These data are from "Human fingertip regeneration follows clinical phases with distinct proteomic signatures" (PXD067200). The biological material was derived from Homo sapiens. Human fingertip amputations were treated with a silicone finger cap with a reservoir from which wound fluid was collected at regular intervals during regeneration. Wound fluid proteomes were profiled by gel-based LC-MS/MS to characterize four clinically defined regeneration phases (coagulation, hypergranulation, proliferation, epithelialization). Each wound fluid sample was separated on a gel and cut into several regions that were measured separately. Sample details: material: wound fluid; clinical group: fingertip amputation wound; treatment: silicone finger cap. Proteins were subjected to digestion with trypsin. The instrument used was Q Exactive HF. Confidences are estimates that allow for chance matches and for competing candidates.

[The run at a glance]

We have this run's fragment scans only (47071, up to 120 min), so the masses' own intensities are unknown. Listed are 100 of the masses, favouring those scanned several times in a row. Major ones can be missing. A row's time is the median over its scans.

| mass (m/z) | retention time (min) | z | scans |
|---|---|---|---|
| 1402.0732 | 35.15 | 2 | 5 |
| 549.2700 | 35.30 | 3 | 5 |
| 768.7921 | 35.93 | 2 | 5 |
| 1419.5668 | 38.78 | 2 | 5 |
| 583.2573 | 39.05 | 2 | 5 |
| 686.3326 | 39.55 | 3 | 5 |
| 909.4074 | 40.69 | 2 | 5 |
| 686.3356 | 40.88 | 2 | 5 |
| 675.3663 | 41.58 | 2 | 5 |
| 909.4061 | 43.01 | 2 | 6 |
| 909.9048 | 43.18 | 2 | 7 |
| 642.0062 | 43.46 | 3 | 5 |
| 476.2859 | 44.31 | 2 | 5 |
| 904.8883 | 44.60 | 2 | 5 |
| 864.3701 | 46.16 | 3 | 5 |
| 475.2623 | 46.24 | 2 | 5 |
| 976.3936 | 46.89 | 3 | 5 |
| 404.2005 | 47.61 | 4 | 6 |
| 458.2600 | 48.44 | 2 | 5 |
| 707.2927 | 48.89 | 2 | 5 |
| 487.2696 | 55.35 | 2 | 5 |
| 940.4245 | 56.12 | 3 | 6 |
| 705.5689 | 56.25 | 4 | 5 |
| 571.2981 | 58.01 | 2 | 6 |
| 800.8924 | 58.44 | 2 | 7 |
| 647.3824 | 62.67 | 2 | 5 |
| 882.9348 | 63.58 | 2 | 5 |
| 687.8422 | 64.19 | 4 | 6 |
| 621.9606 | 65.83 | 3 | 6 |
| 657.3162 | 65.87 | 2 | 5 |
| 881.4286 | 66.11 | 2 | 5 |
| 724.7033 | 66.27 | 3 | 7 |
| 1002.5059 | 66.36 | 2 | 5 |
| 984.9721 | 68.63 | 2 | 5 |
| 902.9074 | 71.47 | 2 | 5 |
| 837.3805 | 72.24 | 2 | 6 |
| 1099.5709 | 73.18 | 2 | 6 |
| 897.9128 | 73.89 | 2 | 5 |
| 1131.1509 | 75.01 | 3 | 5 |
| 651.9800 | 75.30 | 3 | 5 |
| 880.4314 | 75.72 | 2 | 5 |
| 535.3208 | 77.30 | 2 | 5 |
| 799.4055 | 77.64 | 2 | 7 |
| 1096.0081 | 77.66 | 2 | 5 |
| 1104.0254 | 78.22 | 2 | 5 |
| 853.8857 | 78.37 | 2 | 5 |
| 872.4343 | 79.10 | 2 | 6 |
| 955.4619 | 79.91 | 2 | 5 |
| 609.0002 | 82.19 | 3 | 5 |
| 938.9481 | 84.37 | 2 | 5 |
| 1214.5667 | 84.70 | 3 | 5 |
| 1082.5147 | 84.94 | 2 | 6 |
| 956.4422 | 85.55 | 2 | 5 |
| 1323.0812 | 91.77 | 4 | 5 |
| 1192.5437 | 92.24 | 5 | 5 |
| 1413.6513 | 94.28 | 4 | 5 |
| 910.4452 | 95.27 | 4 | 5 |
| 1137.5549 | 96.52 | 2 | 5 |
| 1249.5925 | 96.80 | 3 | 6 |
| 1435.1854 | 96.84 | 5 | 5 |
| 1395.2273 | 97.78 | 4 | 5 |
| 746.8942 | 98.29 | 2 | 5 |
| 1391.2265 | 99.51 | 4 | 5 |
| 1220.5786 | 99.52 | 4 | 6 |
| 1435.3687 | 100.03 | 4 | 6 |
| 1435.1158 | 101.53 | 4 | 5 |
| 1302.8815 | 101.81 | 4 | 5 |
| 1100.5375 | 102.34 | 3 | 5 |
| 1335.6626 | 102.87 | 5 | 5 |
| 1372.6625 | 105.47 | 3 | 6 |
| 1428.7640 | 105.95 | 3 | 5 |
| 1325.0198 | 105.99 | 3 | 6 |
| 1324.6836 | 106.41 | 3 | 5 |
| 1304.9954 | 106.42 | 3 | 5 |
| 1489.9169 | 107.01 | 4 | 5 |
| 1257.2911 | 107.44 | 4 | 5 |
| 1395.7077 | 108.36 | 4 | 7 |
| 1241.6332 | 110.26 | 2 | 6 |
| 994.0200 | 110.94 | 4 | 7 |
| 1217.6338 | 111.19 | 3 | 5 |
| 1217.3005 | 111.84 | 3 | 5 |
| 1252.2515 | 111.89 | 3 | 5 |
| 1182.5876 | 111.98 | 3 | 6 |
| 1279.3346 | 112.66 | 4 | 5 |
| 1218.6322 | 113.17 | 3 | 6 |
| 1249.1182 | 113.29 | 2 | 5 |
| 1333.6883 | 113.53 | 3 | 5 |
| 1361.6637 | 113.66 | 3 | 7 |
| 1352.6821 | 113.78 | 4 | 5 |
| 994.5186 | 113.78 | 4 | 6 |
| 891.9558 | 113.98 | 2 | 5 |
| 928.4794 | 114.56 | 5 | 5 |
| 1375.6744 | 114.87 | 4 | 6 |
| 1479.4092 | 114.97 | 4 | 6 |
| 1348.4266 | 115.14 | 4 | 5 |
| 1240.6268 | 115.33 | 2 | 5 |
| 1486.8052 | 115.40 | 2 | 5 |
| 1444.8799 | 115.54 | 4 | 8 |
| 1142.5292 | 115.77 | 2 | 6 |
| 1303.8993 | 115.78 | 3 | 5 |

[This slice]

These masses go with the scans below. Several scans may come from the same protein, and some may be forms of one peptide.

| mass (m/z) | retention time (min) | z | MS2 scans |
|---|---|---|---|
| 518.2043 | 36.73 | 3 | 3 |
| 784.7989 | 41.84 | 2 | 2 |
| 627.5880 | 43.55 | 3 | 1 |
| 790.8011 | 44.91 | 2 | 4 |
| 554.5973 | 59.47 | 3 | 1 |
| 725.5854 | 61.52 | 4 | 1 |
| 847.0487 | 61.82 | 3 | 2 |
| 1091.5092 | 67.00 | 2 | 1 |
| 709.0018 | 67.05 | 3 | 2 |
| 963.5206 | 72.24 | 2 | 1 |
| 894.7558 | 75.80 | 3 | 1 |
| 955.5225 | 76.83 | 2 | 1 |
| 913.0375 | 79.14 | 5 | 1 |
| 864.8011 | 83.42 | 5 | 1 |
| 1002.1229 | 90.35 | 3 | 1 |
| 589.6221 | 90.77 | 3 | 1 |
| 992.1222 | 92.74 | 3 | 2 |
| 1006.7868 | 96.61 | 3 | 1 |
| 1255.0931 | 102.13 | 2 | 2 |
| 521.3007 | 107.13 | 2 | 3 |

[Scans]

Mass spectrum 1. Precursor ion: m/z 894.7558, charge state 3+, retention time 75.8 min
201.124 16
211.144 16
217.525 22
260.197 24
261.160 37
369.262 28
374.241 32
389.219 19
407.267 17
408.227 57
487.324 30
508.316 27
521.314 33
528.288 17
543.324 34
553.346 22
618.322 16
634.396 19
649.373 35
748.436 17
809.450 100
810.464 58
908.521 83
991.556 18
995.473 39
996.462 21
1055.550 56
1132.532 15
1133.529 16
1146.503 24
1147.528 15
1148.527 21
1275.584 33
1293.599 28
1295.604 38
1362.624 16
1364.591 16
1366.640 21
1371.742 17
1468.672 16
Ranked matches:
* LVRPEVDVM(ox)C(cam)TAFH(ox)DNEETFLK - 0.75
* something unlisted - 0.25
Protein: Albumin (ALB, P02768), if the peptide is right
Annotation:
201.124 16 ?
211.144 16 ?
217.525 22 ?
260.197 24 y2
261.160 37 int FL
369.262 28 b3
374.241 32 ?
389.219 19 ?
407.267 17 y3
408.227 57 ?
487.324 30 ?
508.316 27 y4
521.314 33 ?
528.288 17 b9 2+
543.324 34 ?
553.346 22 ?
618.322 16 ?
634.396 19 ?
649.373 35 ?
748.436 17 ?
809.450 100 b7
810.464 58 ?
908.521 83 b8
991.556 18 b9-CH4SO
995.473 39 y8
996.462 21 ?
1055.550 56 b9
1132.532 15 ?
1133.529 16 ?
1146.503 24 ?
1147.528 15 ?
1148.527 21 y9
1275.584 33 ?
1293.599 28 ?
1295.604 38 y10
1362.624 16 ?
1364.591 16 ?
1366.640 21 y11
1371.742 17 ?
1468.672 16 ?

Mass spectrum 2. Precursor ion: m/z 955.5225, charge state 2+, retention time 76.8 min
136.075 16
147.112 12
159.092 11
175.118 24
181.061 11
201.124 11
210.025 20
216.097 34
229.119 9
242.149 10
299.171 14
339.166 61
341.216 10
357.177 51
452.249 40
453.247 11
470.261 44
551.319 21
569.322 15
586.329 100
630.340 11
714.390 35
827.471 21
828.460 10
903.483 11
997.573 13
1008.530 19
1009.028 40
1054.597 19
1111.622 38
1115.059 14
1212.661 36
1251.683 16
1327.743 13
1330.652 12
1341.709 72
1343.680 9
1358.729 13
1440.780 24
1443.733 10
Ranked matches:
* EVQLVETGGGLIQPGGSLR - 0.99
Protein: Immunoglobulin alpha-2 heavy chain (P0DOX2) (or a close relative)
Annotation:
136.075 16 ?
147.112 12 ?
159.092 11 ?
175.118 24 y1
181.061 11 ?
201.124 11 a2
210.025 20 ?
216.097 34 int TGG
229.119 9 b2
242.149 10 int QL
299.171 14 ?
339.166 61 b3-H2O
341.216 10 int VQL
357.177 51 b3
452.249 40 b4-H2O
453.247 11 ?
470.261 44 b4
551.319 21 b5-H2O
569.322 15 b5
586.329 100 y6
630.340 11 ?
714.390 35 y7
827.471 21 y8
828.460 10 ?
903.483 11 ?
997.573 13 y10
1008.530 19 ?
1009.028 40 ?
1054.597 19 y11
1111.622 38 y12
1115.059 14 ?
1212.661 36 y13
1251.683 16 ?
1327.743 13 ?
1330.652 12 ?
1341.709 72 y14
1343.680 9 ?
1358.729 13 ?
1440.780 24 y15
1443.733 10 ?

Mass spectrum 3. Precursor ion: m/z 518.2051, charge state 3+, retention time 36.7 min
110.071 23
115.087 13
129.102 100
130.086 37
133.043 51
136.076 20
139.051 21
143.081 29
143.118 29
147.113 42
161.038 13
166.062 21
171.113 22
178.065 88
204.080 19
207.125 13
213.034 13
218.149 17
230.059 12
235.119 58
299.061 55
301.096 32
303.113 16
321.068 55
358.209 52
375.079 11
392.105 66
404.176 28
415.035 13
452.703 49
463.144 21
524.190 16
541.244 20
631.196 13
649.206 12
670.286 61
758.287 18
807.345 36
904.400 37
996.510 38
Ranked matches:
* C(cam)C(cam)AAADPHEC(cam)YAK - 0.99
Protein: Albumin (ALB, P02768)
Annotation:
110.071 23 immonium H
115.087 13 int AA-CO
129.102 100 y1-H2O
130.086 37 y1-NH3
133.043 51 a1
136.076 20 immonium Y
139.051 21 ?
143.081 29 int AA
143.118 29 ?
147.113 42 y1
161.038 13 ?
166.062 21 ?
171.113 22 ?
178.065 88 ?
204.080 19 ?
207.125 13 int PH-CO
213.034 13 ?
218.149 17 y2
230.059 12 ?
235.119 58 int PH
299.061 55 ?
301.096 32 ?
303.113 16 int C(cam)AA
321.068 55 b2
358.209 52 ?
375.079 11 ?
392.105 66 b3
404.176 28 y6 2+
415.035 13 ?
452.703 49 y7 2+
463.144 21 b4
524.190 16 int PHEC(cam)
541.244 20 y4
631.196 13 b6-H2O
649.206 12 b6
670.286 61 y5
758.287 18 int PHEC(cam)YA
807.345 36 y6
904.400 37 y7
996.510 38 ?

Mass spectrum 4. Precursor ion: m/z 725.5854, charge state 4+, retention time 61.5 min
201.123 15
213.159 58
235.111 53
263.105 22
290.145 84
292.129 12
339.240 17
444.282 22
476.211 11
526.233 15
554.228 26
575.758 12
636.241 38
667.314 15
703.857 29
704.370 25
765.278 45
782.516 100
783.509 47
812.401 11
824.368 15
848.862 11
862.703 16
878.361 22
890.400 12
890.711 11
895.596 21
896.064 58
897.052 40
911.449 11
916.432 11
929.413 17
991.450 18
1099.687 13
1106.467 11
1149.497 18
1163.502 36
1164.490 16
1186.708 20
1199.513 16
Ranked matches:
* LVTDLTK(ac)VHTEC(cam)C(cam)HGDLLEC(cam)ADDR - 0.60
* (ac)-LVTDLTKVHTEC(cam)C(cam)HGDLLEC(cam)ADDR - 0.15
* something unlisted - 0.25
Positional isomers that this scan does not fully resolve.
Protein: Albumin (ALB, P02768), if the peptide is right
Annotation for the first candidate:
201.123 15 ?
213.159 58 b2
235.111 53 ?
263.105 22 ?
290.145 84 y2
292.129 12 ?
339.240 17 ?
444.282 22 ?
476.211 11 y4
526.233 15 ?
554.228 26 ?
575.758 12 ?
636.241 38 y5
667.314 15 ?
703.857 29 ?
704.370 25 ?
765.278 45 y6
782.516 100 ?
783.509 47 ?
812.401 11 ?
824.368 15 y20 3+
848.862 11 ?
862.703 16 y21 3+
878.361 22 y7
890.400 12 ?
890.711 11 ?
895.596 21 ?
896.064 58 ?
897.052 40 ?
911.449 11 ?
916.432 11 ?
929.413 17 y23 3+
991.450 18 y8
1099.687 13 ?
1106.467 11 y9
1149.497 18 ?
1163.502 36 y10
1164.490 16 ?
1186.708 20 ?
1199.513 16 ?

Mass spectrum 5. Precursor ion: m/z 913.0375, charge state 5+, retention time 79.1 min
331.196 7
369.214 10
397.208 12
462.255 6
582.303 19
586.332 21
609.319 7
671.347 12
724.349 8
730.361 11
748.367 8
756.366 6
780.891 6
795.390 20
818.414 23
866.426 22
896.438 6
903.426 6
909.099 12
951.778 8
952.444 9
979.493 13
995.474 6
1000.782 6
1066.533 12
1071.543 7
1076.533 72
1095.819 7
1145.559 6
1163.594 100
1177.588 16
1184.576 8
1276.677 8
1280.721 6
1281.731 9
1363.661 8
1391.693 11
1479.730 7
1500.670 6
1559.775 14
Ranked matches:
* (carb)-LKEC(cam)C(cam)EKPLLEKSHC(cam)IAEVENDEM(ox)PADLPSLAADFVESK - 0.20
* LK(carb)EC(cam)C(cam)EKPLLEKSHC(cam)IAEVENDEM(ox)PADLPSLAADFVESK - 0.05
* something unlisted - 0.75
Positional isomers that this scan does not fully resolve.
Protein: Albumin (ALB, P02768), if the peptide is right
Annotation for the first candidate:
331.196 7 ?
369.214 10 int PSLA
397.208 12 b3-NH3
462.255 6 y4
582.303 19 y11 2+
586.332 21 ?
609.319 7 y5
671.347 12 ?
724.349 8 y6
730.361 11 ?
748.367 8 ?
756.366 6 ?
780.891 6 ?
795.390 20 y7
818.414 23 ?
866.426 22 y8
896.438 6 ?
903.426 6 ?
909.099 12 ?
951.778 8 ?
952.444 9 b23 3+
979.493 13 y9
995.474 6 ?
1000.782 6 ?
1066.533 12 y10
1071.543 7 ?
1076.533 72 ?
1095.819 7 b27 3+
1145.559 6 ?
1163.594 100 y11
1177.588 16 ?
1184.576 8 b19 2+
1276.677 8 y12
1280.721 6 ?
1281.731 9 ?
1363.661 8 ?
1391.693 11 y13
1479.730 7 ?
1500.670 6 ?
1559.775 14 y15

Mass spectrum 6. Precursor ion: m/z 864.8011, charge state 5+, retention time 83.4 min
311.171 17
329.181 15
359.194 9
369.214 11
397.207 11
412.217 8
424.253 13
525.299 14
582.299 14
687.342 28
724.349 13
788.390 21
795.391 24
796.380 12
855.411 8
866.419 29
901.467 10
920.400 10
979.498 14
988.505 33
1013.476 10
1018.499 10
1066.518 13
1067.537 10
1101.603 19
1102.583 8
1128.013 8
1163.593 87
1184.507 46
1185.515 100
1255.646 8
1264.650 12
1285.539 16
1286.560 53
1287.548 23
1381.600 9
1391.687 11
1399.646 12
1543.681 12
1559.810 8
Ranked matches:
* (carb)-EC(cam)C(cam)EKPLLEKSHC(cam)IAEVENDEM(ox)PADLPSLAADFVESK - 0.15
* EC(cam)C(cam)EK(carb)PLLEKSHC(cam)IAEVENDEM(ox)PADLPSLAADFVESK - 0.10
* EC(cam)C(cam)EKPLLEK(carb)SHC(cam)IAEVENDEM(ox)PADLPSLAADFVESK - 0.05
* something unlisted - 0.70
Positional isomers that this scan does not fully resolve.
Protein: Albumin (ALB, P02768), if the peptide is right
Annotation for the first candidate:
311.171 17 ?
329.181 15 ?
359.194 9 ?
369.214 11 int PSLA
397.207 11 int PADL
412.217 8 ?
424.253 13 ?
525.299 14 ?
582.299 14 y11 2+
687.342 28 y13-H2O 2+
724.349 13 y6
788.390 21 ?
795.391 24 y7
796.380 12 ?
855.411 8 ?
866.419 29 y8
901.467 10 ?
920.400 10 ?
979.498 14 y9
988.505 33 ?
1013.476 10 ?
1018.499 10 ?
1066.518 13 ?
1067.537 10 ?
1101.603 19 ?
1102.583 8 ?
1128.013 8 ?
1163.593 87 y11
1184.507 46 b9-H2O
1185.515 100 b19 2+
1255.646 8 ?
1264.650 12 ?
1285.539 16 ?
1286.560 53 ?
1287.548 23 ?
1381.600 9 ?
1391.687 11 y13
1399.646 12 b11-H2O
1543.681 12 ?
1559.810 8 y15

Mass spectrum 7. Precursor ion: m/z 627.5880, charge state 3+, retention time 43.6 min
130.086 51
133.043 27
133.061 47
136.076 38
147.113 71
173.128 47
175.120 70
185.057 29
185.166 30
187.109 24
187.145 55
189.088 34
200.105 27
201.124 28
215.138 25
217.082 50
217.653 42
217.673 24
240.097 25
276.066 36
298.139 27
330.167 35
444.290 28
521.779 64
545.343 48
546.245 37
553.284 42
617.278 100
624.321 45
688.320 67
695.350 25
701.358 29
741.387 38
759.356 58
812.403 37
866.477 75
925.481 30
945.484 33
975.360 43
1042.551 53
Ranked matches:
* DC(cam)ASHFEQM(ox)AAASM(ox)HR - 0.90
Protein: Sulfhydryl oxidase 1 (QSOX1, O00391)
Annotation:
130.086 51 ?
133.043 27 immonium C(cam)
133.061 47 ?
136.076 38 ?
147.113 71 ?
173.128 47 ?
175.120 70 y1
185.057 29 ?
185.166 30 ?
187.109 24 ?
187.145 55 ?
189.088 34 ?
200.105 27 ?
201.124 28 ?
215.138 25 ?
217.082 50 ?
217.653 42 ?
217.673 24 ?
240.097 25 ?
276.066 36 b2
298.139 27 ?
330.167 35 ?
444.290 28 ?
521.779 64 ?
545.343 48 ?
546.245 37 y4
553.284 42 y5-CH4SO
617.278 100 y5
624.321 45 y6-CH4SO
688.320 67 y6
695.350 25 ?
701.358 29 ?
741.387 38 ?
759.356 58 y7
812.403 37 ?
866.477 75 ?
925.481 30 ?
945.484 33 ?
975.360 43 b8
1042.551 53 ?

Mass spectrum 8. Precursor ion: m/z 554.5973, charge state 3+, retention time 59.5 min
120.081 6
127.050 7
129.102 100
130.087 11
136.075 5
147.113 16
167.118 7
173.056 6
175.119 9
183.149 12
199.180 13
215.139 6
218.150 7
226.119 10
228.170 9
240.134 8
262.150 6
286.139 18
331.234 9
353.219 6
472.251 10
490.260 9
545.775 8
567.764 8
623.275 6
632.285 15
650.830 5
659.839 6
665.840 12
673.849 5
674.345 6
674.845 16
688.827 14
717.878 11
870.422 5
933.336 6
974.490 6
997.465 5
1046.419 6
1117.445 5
Ranked matches:
* GDLLEC(cam)ADDRADLAK - 0.99
Protein: Albumin (ALB, P02768)
Annotation:
120.081 6 ?
127.050 7 ?
129.102 100 y1-H2O
130.087 11 y1-NH3
136.075 5 ?
147.113 16 y1
167.118 7 ?
173.056 6 b2
175.119 9 ?
183.149 12 ?
199.180 13 ?
215.139 6 ?
218.150 7 y2
226.119 10 ?
228.170 9 ?
240.134 8 ?
262.150 6 ?
286.139 18 b3
331.234 9 y3
353.219 6 ?
472.251 10 ?
490.260 9 ?
545.775 8 ?
567.764 8 y10 2+
623.275 6 y11-H2O 2+
632.285 15 y11 2+
650.830 5 ?
659.839 6 ?
665.840 12 ?
673.849 5 ?
674.345 6 ?
674.845 16 ?
688.827 14 y12 2+
717.878 11 ?
870.422 5 ?
933.336 6 ?
974.490 6 y9
997.465 5 ?
1046.419 6 ?
1117.445 5 ?

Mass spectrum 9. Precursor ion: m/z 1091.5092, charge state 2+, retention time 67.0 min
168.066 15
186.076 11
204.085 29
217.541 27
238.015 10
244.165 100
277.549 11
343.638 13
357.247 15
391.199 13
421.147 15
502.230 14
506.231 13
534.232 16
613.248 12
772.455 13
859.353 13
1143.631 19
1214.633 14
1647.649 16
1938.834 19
Ranked matches:
* AAFTEC(cam)C(cam)QAADK(cam)AAC(cam)LLPK - 0.35
* AAFTEC(cam)C(cam)QAAD(cam)KAAC(cam)LLPK - 0.05
* something unlisted - 0.60
Positional isomers that this scan does not fully resolve.
Protein: Albumin (ALB, P02768), if the peptide is right
Annotation for the first candidate:
168.066 15 ?
186.076 11 ?
204.085 29 ?
217.541 27 ?
238.015 10 ?
244.165 100 y2
277.549 11 ?
343.638 13 ?
357.247 15 y3
391.199 13 b4
421.147 15 ?
502.230 14 b5-H2O
506.231 13 ?
534.232 16 ?
613.248 12 ?
772.455 13 ?
859.353 13 ?
1143.631 19 y10
1214.633 14 y11
1647.649 16 ?
1938.834 19 b17

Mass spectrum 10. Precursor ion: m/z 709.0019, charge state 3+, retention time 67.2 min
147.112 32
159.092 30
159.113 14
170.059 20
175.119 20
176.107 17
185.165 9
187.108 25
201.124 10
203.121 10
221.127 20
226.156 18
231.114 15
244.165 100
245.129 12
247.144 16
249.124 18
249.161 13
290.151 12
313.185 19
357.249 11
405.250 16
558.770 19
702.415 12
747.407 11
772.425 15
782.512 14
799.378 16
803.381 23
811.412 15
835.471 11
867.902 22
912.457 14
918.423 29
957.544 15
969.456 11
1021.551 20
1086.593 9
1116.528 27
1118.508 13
Ranked matches:
* AAFTEC(cam)C(cam)QAADKAAC(cam)LLPK - 0.90
Protein: Albumin (ALB, P02768)
Annotation:
147.112 32 y1
159.092 30 ?
159.113 14 ?
170.059 20 ?
175.119 20 ?
176.107 17 ?
185.165 9 ?
187.108 25 ?
201.124 10 ?
203.121 10 ?
221.127 20 ?
226.156 18 y2-H2O
231.114 15 ?
244.165 100 y2
245.129 12 ?
247.144 16 ?
249.124 18 ?
249.161 13 ?
290.151 12 b3
313.185 19 ?
357.249 11 y3
405.250 16 ?
558.770 19 ?
702.415 12 ?
747.407 11 ?
772.425 15 ?
782.512 14 ?
799.378 16 ?
803.381 23 y14 2+
811.412 15 ?
835.471 11 ?
867.902 22 y15 2+
912.457 14 ?
918.423 29 y16 2+
957.544 15 ?
969.456 11 ?
1021.551 20 ?
1086.593 9 y10
1116.528 27 ?
1118.508 13 ?

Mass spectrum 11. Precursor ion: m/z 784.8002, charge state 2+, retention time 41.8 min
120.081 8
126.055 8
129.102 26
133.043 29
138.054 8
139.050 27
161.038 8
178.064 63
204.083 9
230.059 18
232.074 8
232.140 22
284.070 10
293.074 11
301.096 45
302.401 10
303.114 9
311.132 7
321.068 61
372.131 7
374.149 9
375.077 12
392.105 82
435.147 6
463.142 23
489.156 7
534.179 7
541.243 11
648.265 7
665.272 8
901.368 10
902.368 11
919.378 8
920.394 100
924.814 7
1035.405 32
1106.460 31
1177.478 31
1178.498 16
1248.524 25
Ranked matches:
* C(cam)C(cam)AAADPH(ox)EC(cam)YAK - 0.45
* C(cam)C(cam)AAADP(ox)HEC(cam)YAK - 0.30
* something unlisted - 0.25
Positional isomers that this scan does not fully resolve.
Protein: Albumin (ALB, P02768), if the peptide is right
Annotation for the first candidate:
120.081 8 ?
126.055 8 ?
129.102 26 y1-H2O
133.043 29 a1
138.054 8 ?
139.050 27 ?
161.038 8 ?
178.064 63 ?
204.083 9 ?
230.059 18 ?
232.074 8 int C(cam)A
232.140 22 ?
284.070 10 ?
293.074 11 a2
301.096 45 ?
302.401 10 ?
303.114 9 int C(cam)AA
311.132 7 ?
321.068 61 b2
372.131 7 ?
374.149 9 int C(cam)AAA
375.077 12 ?
392.105 82 b3
435.147 6 a4
463.142 23 b4
489.156 7 ?
534.179 7 b5
541.243 11 y4
648.265 7 ?
665.272 8 ?
901.368 10 ?
902.368 11 ?
919.378 8 ?
920.394 100 y7
924.814 7 ?
1035.405 32 ?
1106.460 31 y9
1177.478 31 ?
1178.498 16 ?
1248.524 25 y11

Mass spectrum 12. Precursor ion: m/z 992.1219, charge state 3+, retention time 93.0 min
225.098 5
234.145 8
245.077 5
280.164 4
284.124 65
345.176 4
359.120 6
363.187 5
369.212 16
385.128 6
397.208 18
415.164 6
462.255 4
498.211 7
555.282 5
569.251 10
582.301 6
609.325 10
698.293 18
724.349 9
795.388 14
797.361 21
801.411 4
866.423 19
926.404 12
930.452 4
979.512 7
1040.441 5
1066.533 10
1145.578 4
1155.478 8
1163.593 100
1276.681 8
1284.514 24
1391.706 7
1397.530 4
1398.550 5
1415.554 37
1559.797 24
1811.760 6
Ranked matches:
* SHC(cam)IAEVENDEMPADLPSLAADFVESK - 0.99
Protein: Albumin (ALB, P02768)
Annotation:
225.098 5 b2
234.145 8 y2
245.077 5 int DE
280.164 4 ?
284.124 65 int PAD
345.176 4 y3-H2O
359.120 6 int END
363.187 5 y3
369.212 16 int PSLA
385.128 6 b3
397.208 18 int PADL
415.164 6 int MPAD
462.255 4 y4
498.211 7 b4
555.282 5 ?
569.251 10 b5
582.301 6 y11 2+
609.325 10 y5
698.293 18 b6
724.349 9 y6
795.388 14 y7
797.361 21 b7
801.411 4 ?
866.423 19 y8
926.404 12 b8
930.452 4 ?
979.512 7 y9
1040.441 5 b9
1066.533 10 y10
1145.578 4 y11-H2O
1155.478 8 b10
1163.593 100 y11
1276.681 8 y12
1284.514 24 b11
1391.706 7 y13
1397.530 4 ?
1398.550 5 ?
1415.554 37 b12
1559.797 24 y15
1811.760 6 b16

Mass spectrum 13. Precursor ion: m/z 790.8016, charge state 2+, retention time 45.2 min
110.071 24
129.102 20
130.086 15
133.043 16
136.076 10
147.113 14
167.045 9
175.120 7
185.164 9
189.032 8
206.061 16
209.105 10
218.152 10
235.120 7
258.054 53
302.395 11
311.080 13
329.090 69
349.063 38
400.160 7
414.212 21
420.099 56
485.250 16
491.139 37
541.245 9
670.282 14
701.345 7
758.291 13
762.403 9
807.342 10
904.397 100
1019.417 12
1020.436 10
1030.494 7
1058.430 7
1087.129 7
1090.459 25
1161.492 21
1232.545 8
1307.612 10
Relative to scan 3, this peptide measures about 28.00 Da heavier. Recurring here: scan 3's y1, y2, y4, y5, y6 and y7. Moved by the same mass: that scan's b2 to 349.063, b3 to 420.099, b4 to 491.139.
Ranked matches:
* (fo)-C(cam)C(cam)AAADPHEC(cam)YAK - 0.90
Protein: Albumin (ALB, P02768)
Annotation:
110.071 24 immonium H
129.102 20 y1-H2O
130.086 15 y1-NH3
133.043 16 immonium C(cam)
136.076 10 immonium Y
147.113 14 y1
167.045 9 ?
175.120 7 ?
185.164 9 ?
189.032 8 b1
206.061 16 ?
209.105 10 ?
218.152 10 y2
235.120 7 int PH
258.054 53 ?
302.395 11 ?
311.080 13 ?
329.090 69 ?
349.063 38 b2
400.160 7 ?
414.212 21 ?
420.099 56 b3
485.250 16 ?
491.139 37 b4
541.245 9 y4
670.282 14 y5
701.345 7 ?
758.291 13 int PHEC(cam)YA
762.403 9 ?
807.342 10 y6
904.397 100 y7
1019.417 12 y8
1020.436 10 ?
1030.494 7 ?
1058.430 7 ?
1087.129 7 ?
1090.459 25 y9
1161.492 21 y10
1232.545 8 y11
1307.612 10 ?

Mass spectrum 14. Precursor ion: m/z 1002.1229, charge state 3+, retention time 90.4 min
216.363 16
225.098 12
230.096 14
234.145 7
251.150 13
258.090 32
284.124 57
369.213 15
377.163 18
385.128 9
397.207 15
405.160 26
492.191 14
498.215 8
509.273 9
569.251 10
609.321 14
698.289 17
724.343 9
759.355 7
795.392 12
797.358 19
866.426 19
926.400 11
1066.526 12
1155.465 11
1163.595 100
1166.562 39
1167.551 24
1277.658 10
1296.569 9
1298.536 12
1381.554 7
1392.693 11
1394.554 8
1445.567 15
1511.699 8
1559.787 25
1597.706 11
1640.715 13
Compared with scan 12, the neutral mass is about 30.00 Da heavier. Shared peaks include scan 12's y2, y5, y6, y7, y8, y10, y11 and y15. Shifted by that mass: that scan's b12 to 1445.567.
Ranked matches:
* SHC(cam)IAEVENDE(me)M(ox)PADLPSLAADFVESK - 0.85
* something unlisted - 0.15
Protein: Albumin (ALB, P02768)
Annotation:
216.363 16 ?
225.098 12 b2
230.096 14 ?
234.145 7 y2
251.150 13 ?
258.090 32 ?
284.124 57 int PAD
369.213 15 int PSLA
377.163 18 ?
385.128 9 b3
397.207 15 int PADL
405.160 26 ?
492.191 14 ?
498.215 8 b4
509.273 9 ?
569.251 10 b5
609.321 14 y5
698.289 17 b6
724.343 9 y6
759.355 7 ?
795.392 12 y7
797.358 19 b7
866.426 19 y8
926.400 11 b8
1066.526 12 y10
1155.465 11 b10
1163.595 100 y11
1166.562 39 ?
1167.551 24 ?
1277.658 10 ?
1296.569 9 ?
1298.536 12 b11
1381.554 7 ?
1392.693 11 ?
1394.554 8 ?
1445.567 15 b12
1511.699 8 ?
1559.787 25 y15
1597.706 11 ?
1640.715 13 ?

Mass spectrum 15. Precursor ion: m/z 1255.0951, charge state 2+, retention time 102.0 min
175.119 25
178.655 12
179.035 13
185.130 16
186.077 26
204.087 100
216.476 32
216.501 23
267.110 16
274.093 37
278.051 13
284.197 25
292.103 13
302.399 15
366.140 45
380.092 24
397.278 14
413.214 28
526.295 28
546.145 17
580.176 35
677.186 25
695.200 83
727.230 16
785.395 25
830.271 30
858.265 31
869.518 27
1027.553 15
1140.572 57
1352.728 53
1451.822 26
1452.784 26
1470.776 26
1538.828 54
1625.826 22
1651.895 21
Ranked matches:
* MPC(triox)AEDYLSVVLNQLC(cam)VLHEK - 0.85
* something unlisted - 0.15
Protein: Albumin (ALB, P02768)
Annotation:
175.119 25 ?
178.655 12 ?
179.035 13 ?
185.130 16 ?
186.077 26 ?
204.087 100 ?
216.476 32 ?
216.501 23 ?
267.110 16 ?
274.093 37 ?
278.051 13 ?
284.197 25 ?
292.103 13 ?
302.399 15 ?
366.140 45 ?
380.092 24 b3
397.278 14 ?
413.214 28 y3
526.295 28 y4
546.145 17 ?
580.176 35 b5
677.186 25 b6-H2O
695.200 83 b6
727.230 16 ?
785.395 25 y6
830.271 30 a7
858.265 31 b7
869.518 27 ?
1027.553 15 ?
1140.572 57 y9
1352.728 53 y11
1451.822 26 y12
1452.784 26 ?
1470.776 26 ?
1538.828 54 y13
1625.826 22 ?
1651.895 21 y14

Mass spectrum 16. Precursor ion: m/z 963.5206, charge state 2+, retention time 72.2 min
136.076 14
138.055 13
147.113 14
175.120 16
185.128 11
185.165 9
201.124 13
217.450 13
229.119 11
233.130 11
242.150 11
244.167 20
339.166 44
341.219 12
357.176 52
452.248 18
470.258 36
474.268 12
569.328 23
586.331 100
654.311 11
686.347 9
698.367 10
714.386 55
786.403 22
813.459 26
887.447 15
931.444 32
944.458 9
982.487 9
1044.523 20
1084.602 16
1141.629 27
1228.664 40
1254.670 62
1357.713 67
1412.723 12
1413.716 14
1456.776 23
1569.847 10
Ranked matches: unassigned

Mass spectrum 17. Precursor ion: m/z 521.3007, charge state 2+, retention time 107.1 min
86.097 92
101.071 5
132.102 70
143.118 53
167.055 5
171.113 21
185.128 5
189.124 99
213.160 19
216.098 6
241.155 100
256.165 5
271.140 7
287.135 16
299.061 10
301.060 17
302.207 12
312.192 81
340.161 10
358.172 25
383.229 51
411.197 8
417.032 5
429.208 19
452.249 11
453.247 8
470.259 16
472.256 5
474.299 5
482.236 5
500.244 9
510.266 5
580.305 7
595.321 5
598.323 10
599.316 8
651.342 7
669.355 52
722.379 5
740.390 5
Ranked matches:
* (fo)-LVAASQAALGL - 0.90
Protein: Albumin (ALB, P02768)
Annotation:
86.097 92 immonium L/I
101.071 5 immonium Q
132.102 70 y1
143.118 53 ?
167.055 5 ?
171.113 21 y2-H2O
185.128 5 int AL
189.124 99 y2
213.160 19 a2
216.098 6 int SQ
241.155 100 b2
256.165 5 int AAL
271.140 7 int QAA
287.135 16 int ASQ
299.061 10 ?
301.060 17 ?
302.207 12 y3
312.192 81 b3
340.161 10 ?
358.172 25 int AASQ
383.229 51 b4
411.197 8 ?
417.032 5 ?
429.208 19 ?
452.249 11 b5-H2O
453.247 8 ?
470.259 16 b5
472.256 5 ?
474.299 5 ?
482.236 5 ?
500.244 9 ?
510.266 5 ?
580.305 7 b6-H2O
595.321 5 ?
598.323 10 b6
599.316 8 ?
651.342 7 b7-H2O
669.355 52 b7
722.379 5 b8-H2O
740.390 5 b8

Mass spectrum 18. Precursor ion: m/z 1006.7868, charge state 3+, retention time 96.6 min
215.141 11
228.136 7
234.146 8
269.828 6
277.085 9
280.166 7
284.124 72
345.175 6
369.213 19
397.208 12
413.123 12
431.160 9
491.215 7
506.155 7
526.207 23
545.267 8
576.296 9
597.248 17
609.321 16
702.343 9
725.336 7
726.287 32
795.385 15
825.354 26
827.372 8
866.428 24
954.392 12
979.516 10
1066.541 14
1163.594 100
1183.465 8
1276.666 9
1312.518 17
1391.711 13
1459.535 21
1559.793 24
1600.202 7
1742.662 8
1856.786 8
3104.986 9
Compared with scan 14, this peptide measures about 13.99 Da heavier. The peaks in common include scan 14's y2, y5, y7, y8, y10, y11 and y15. Moved by the same mass: scan 14's b11 to 1312.518, b12 to 1459.535.
Ranked matches:
* (fo)-SHC(cam)IAEVENDEM(ox)PADLPSLAADFVESK - 0.80
* S(fo)HC(cam)IAEVENDEM(ox)PADLPSLAADFVESK - 0.10
Positional isomers that this scan does not fully resolve.
Protein: Albumin (ALB, P02768)
Annotation for the first candidate:
215.141 11 ?
228.136 7 ?
234.146 8 y2
269.828 6 ?
277.085 9 int EM(ox)
280.166 7 ?
284.124 72 int PAD
345.175 6 y3-H2O
369.213 19 int PSLA
397.208 12 int PADL
413.123 12 b3
431.160 9 int M(ox)PAD
491.215 7 int DFVE
506.155 7 int NDEM(ox)
526.207 23 b4
545.267 8 ?
576.296 9 ?
597.248 17 b5
609.321 16 y5
702.343 9 ?
725.336 7 ?
726.287 32 b6
795.385 15 y7
825.354 26 b7
827.372 8 ?
866.428 24 y8
954.392 12 b8
979.516 10 y9
1066.541 14 y10
1163.594 100 y11
1183.465 8 b10
1276.666 9 y12
1312.518 17 b11
1391.711 13 y13
1459.535 21 b12
1559.793 24 y15
1600.202 7 ?
1742.662 8 b15
1856.786 8 ?
3104.986 9 ?

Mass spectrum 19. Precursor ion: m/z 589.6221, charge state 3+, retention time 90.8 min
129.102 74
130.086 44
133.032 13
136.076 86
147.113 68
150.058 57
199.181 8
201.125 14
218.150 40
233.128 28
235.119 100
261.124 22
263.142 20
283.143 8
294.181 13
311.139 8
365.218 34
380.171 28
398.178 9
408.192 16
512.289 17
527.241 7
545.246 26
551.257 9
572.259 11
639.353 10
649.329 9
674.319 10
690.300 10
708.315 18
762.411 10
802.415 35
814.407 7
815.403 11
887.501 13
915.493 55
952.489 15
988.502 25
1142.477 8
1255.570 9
Ranked matches:
* HPYFYAPELLFFAK and an aluminium ion in place of three protons (+23.958 Da), position not fixed by the fragments - 0.90
Protein: Albumin (ALB, P02768)
Annotation:
129.102 74 y1-H2O
130.086 44 y1-NH3
133.032 13 ?
136.076 86 immonium Y
147.113 68 y1
150.058 57 ?
199.181 8 ?
201.125 14 y2-NH3
218.150 40 y2
233.128 28 int PY-CO
235.119 100 b2
261.124 22 int PY
263.142 20 ?
283.143 8 int YF-CO
294.181 13 ?
311.139 8 int YF
365.218 34 y3
380.171 28 b3-H2O
398.178 9 b3
408.192 16 int PYF
512.289 17 y4
527.241 7 b4-H2O
545.246 26 b4
551.257 9 ?
572.259 11 ?
639.353 10 ?
649.329 9 ?
674.319 10 ?
690.300 10 b5-H2O
708.315 18 b5
762.411 10 ?
802.415 35 ?
814.407 7 ?
815.403 11 y13 2+
887.501 13 ?
915.493 55 ?
952.489 15 ?
988.502 25 y8
1142.477 8 b9
1255.570 9 b10

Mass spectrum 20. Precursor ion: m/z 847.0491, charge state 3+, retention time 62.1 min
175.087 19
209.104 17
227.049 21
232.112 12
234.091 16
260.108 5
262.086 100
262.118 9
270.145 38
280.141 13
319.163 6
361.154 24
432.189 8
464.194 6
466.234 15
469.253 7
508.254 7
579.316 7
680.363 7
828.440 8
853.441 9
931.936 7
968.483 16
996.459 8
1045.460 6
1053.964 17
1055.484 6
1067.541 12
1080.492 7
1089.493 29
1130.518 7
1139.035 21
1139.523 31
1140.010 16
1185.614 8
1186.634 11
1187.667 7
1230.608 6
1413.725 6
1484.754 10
Ranked matches:
* TC(cam)VADESAENC(cam)DK(me3)SLHTLFGDK - 0.35
* something unlisted - 0.65
Protein: Albumin (ALB, P02768), if the peptide is right
Annotation:
175.087 19 ?
209.104 17 ?
227.049 21 ?
232.112 12 int C(cam)V-CO
234.091 16 a2
260.108 5 int C(cam)V
262.086 100 b2
262.118 9 ?
270.145 38 ?
280.141 13 ?
319.163 6 y3
361.154 24 b3
432.189 8 b4
464.194 6 ?
466.234 15 y4
469.253 7 ?
508.254 7 ?
579.316 7 y5
680.363 7 y6
828.440 8 ?
853.441 9 ?
931.936 7 ?
968.483 16 ?
996.459 8 ?
1045.460 6 y18-H2O 2+
1053.964 17 ?
1055.484 6 ?
1067.541 12 ?
1080.492 7 ?
1089.493 29 ?
1130.518 7 b20-H2O 2+
1139.035 21 ?
1139.523 31 b20 2+
1140.010 16 ?
1185.614 8 ?
1186.634 11 ?
1187.667 7 y10
1230.608 6 ?
1413.725 6 ?
1484.754 10 ?

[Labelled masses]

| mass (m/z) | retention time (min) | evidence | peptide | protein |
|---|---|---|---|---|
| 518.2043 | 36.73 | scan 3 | C(cam)C(cam)AAADPHEC(cam)YAK | ALB |
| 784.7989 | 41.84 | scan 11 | C(cam)C(cam)AAADPH(ox)EC(cam)YAK (only a guess) | ALB, if the peptide is right |
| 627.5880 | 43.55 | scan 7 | DC(cam)ASHFEQM(ox)AAASM(ox)HR | QSOX1 |
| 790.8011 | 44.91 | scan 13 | (fo)-C(cam)C(cam)AAADPHEC(cam)YAK | ALB |
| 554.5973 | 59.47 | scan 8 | GDLLEC(cam)ADDRADLAK | ALB |
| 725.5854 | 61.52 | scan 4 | LVTDLTK(ac)VHTEC(cam)C(cam)HGDLLEC(cam)ADDR (uncertain) | ALB, if the peptide is right |
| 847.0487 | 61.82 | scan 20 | TC(cam)VADESAENC(cam)DK(me3)SLHTLFGDK (only a guess) | ALB, if the peptide is right |
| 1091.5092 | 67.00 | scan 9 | AAFTEC(cam)C(cam)QAADK(cam)AAC(cam)LLPK (only a guess) | ALB, if the peptide is right |
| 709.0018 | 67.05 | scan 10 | AAFTEC(cam)C(cam)QAADKAAC(cam)LLPK | ALB |
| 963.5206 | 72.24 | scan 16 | unassigned | - |
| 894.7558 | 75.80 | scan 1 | LVRPEVDVM(ox)C(cam)TAFH(ox)DNEETFLK (uncertain) | ALB, if the peptide is right |
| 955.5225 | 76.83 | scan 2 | EVQLVETGGGLIQPGGSLR | Immunoglobulin alpha-2 heavy chain (P0DOX2) (or a close relative) |
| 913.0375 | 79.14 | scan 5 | (carb)-LKEC(cam)C(cam)EKPLLEKSHC(cam)IAEVENDEM(ox)PADLPSLAADFVESK (only a guess) | ALB, if the peptide is right |
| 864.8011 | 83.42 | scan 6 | (carb)-EC(cam)C(cam)EKPLLEKSHC(cam)IAEVENDEM(ox)PADLPSLAADFVESK (only a guess) | ALB, if the peptide is right |
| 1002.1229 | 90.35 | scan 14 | SHC(cam)IAEVENDE(me)M(ox)PADLPSLAADFVESK | ALB |
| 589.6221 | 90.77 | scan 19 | HPYFYAPELLFFAK plus an aluminium ion in place of three protons (+23.958 Da), site not determined | ALB |
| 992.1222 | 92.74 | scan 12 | SHC(cam)IAEVENDEMPADLPSLAADFVESK | ALB |
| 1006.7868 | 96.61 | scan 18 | (fo)-SHC(cam)IAEVENDEM(ox)PADLPSLAADFVESK (site uncertain) | ALB |
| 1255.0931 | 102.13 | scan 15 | MPC(triox)AEDYLSVVLNQLC(cam)VLHEK | ALB |
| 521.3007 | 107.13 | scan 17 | (fo)-LVAASQAALGL | ALB |

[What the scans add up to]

- Scans 3, 8, 10, 12, 13, 14, 15, 17, 18 and 19: 7 peptides of Albumin (ALB, P02768). These scans cover residues 170-183, 187-205, 272-286, 311-337, 384-396, 470-490 and 599-609 of its 609 residues. Scans 1, 4, 5, 6, 9, 11 and 20 may belong here too.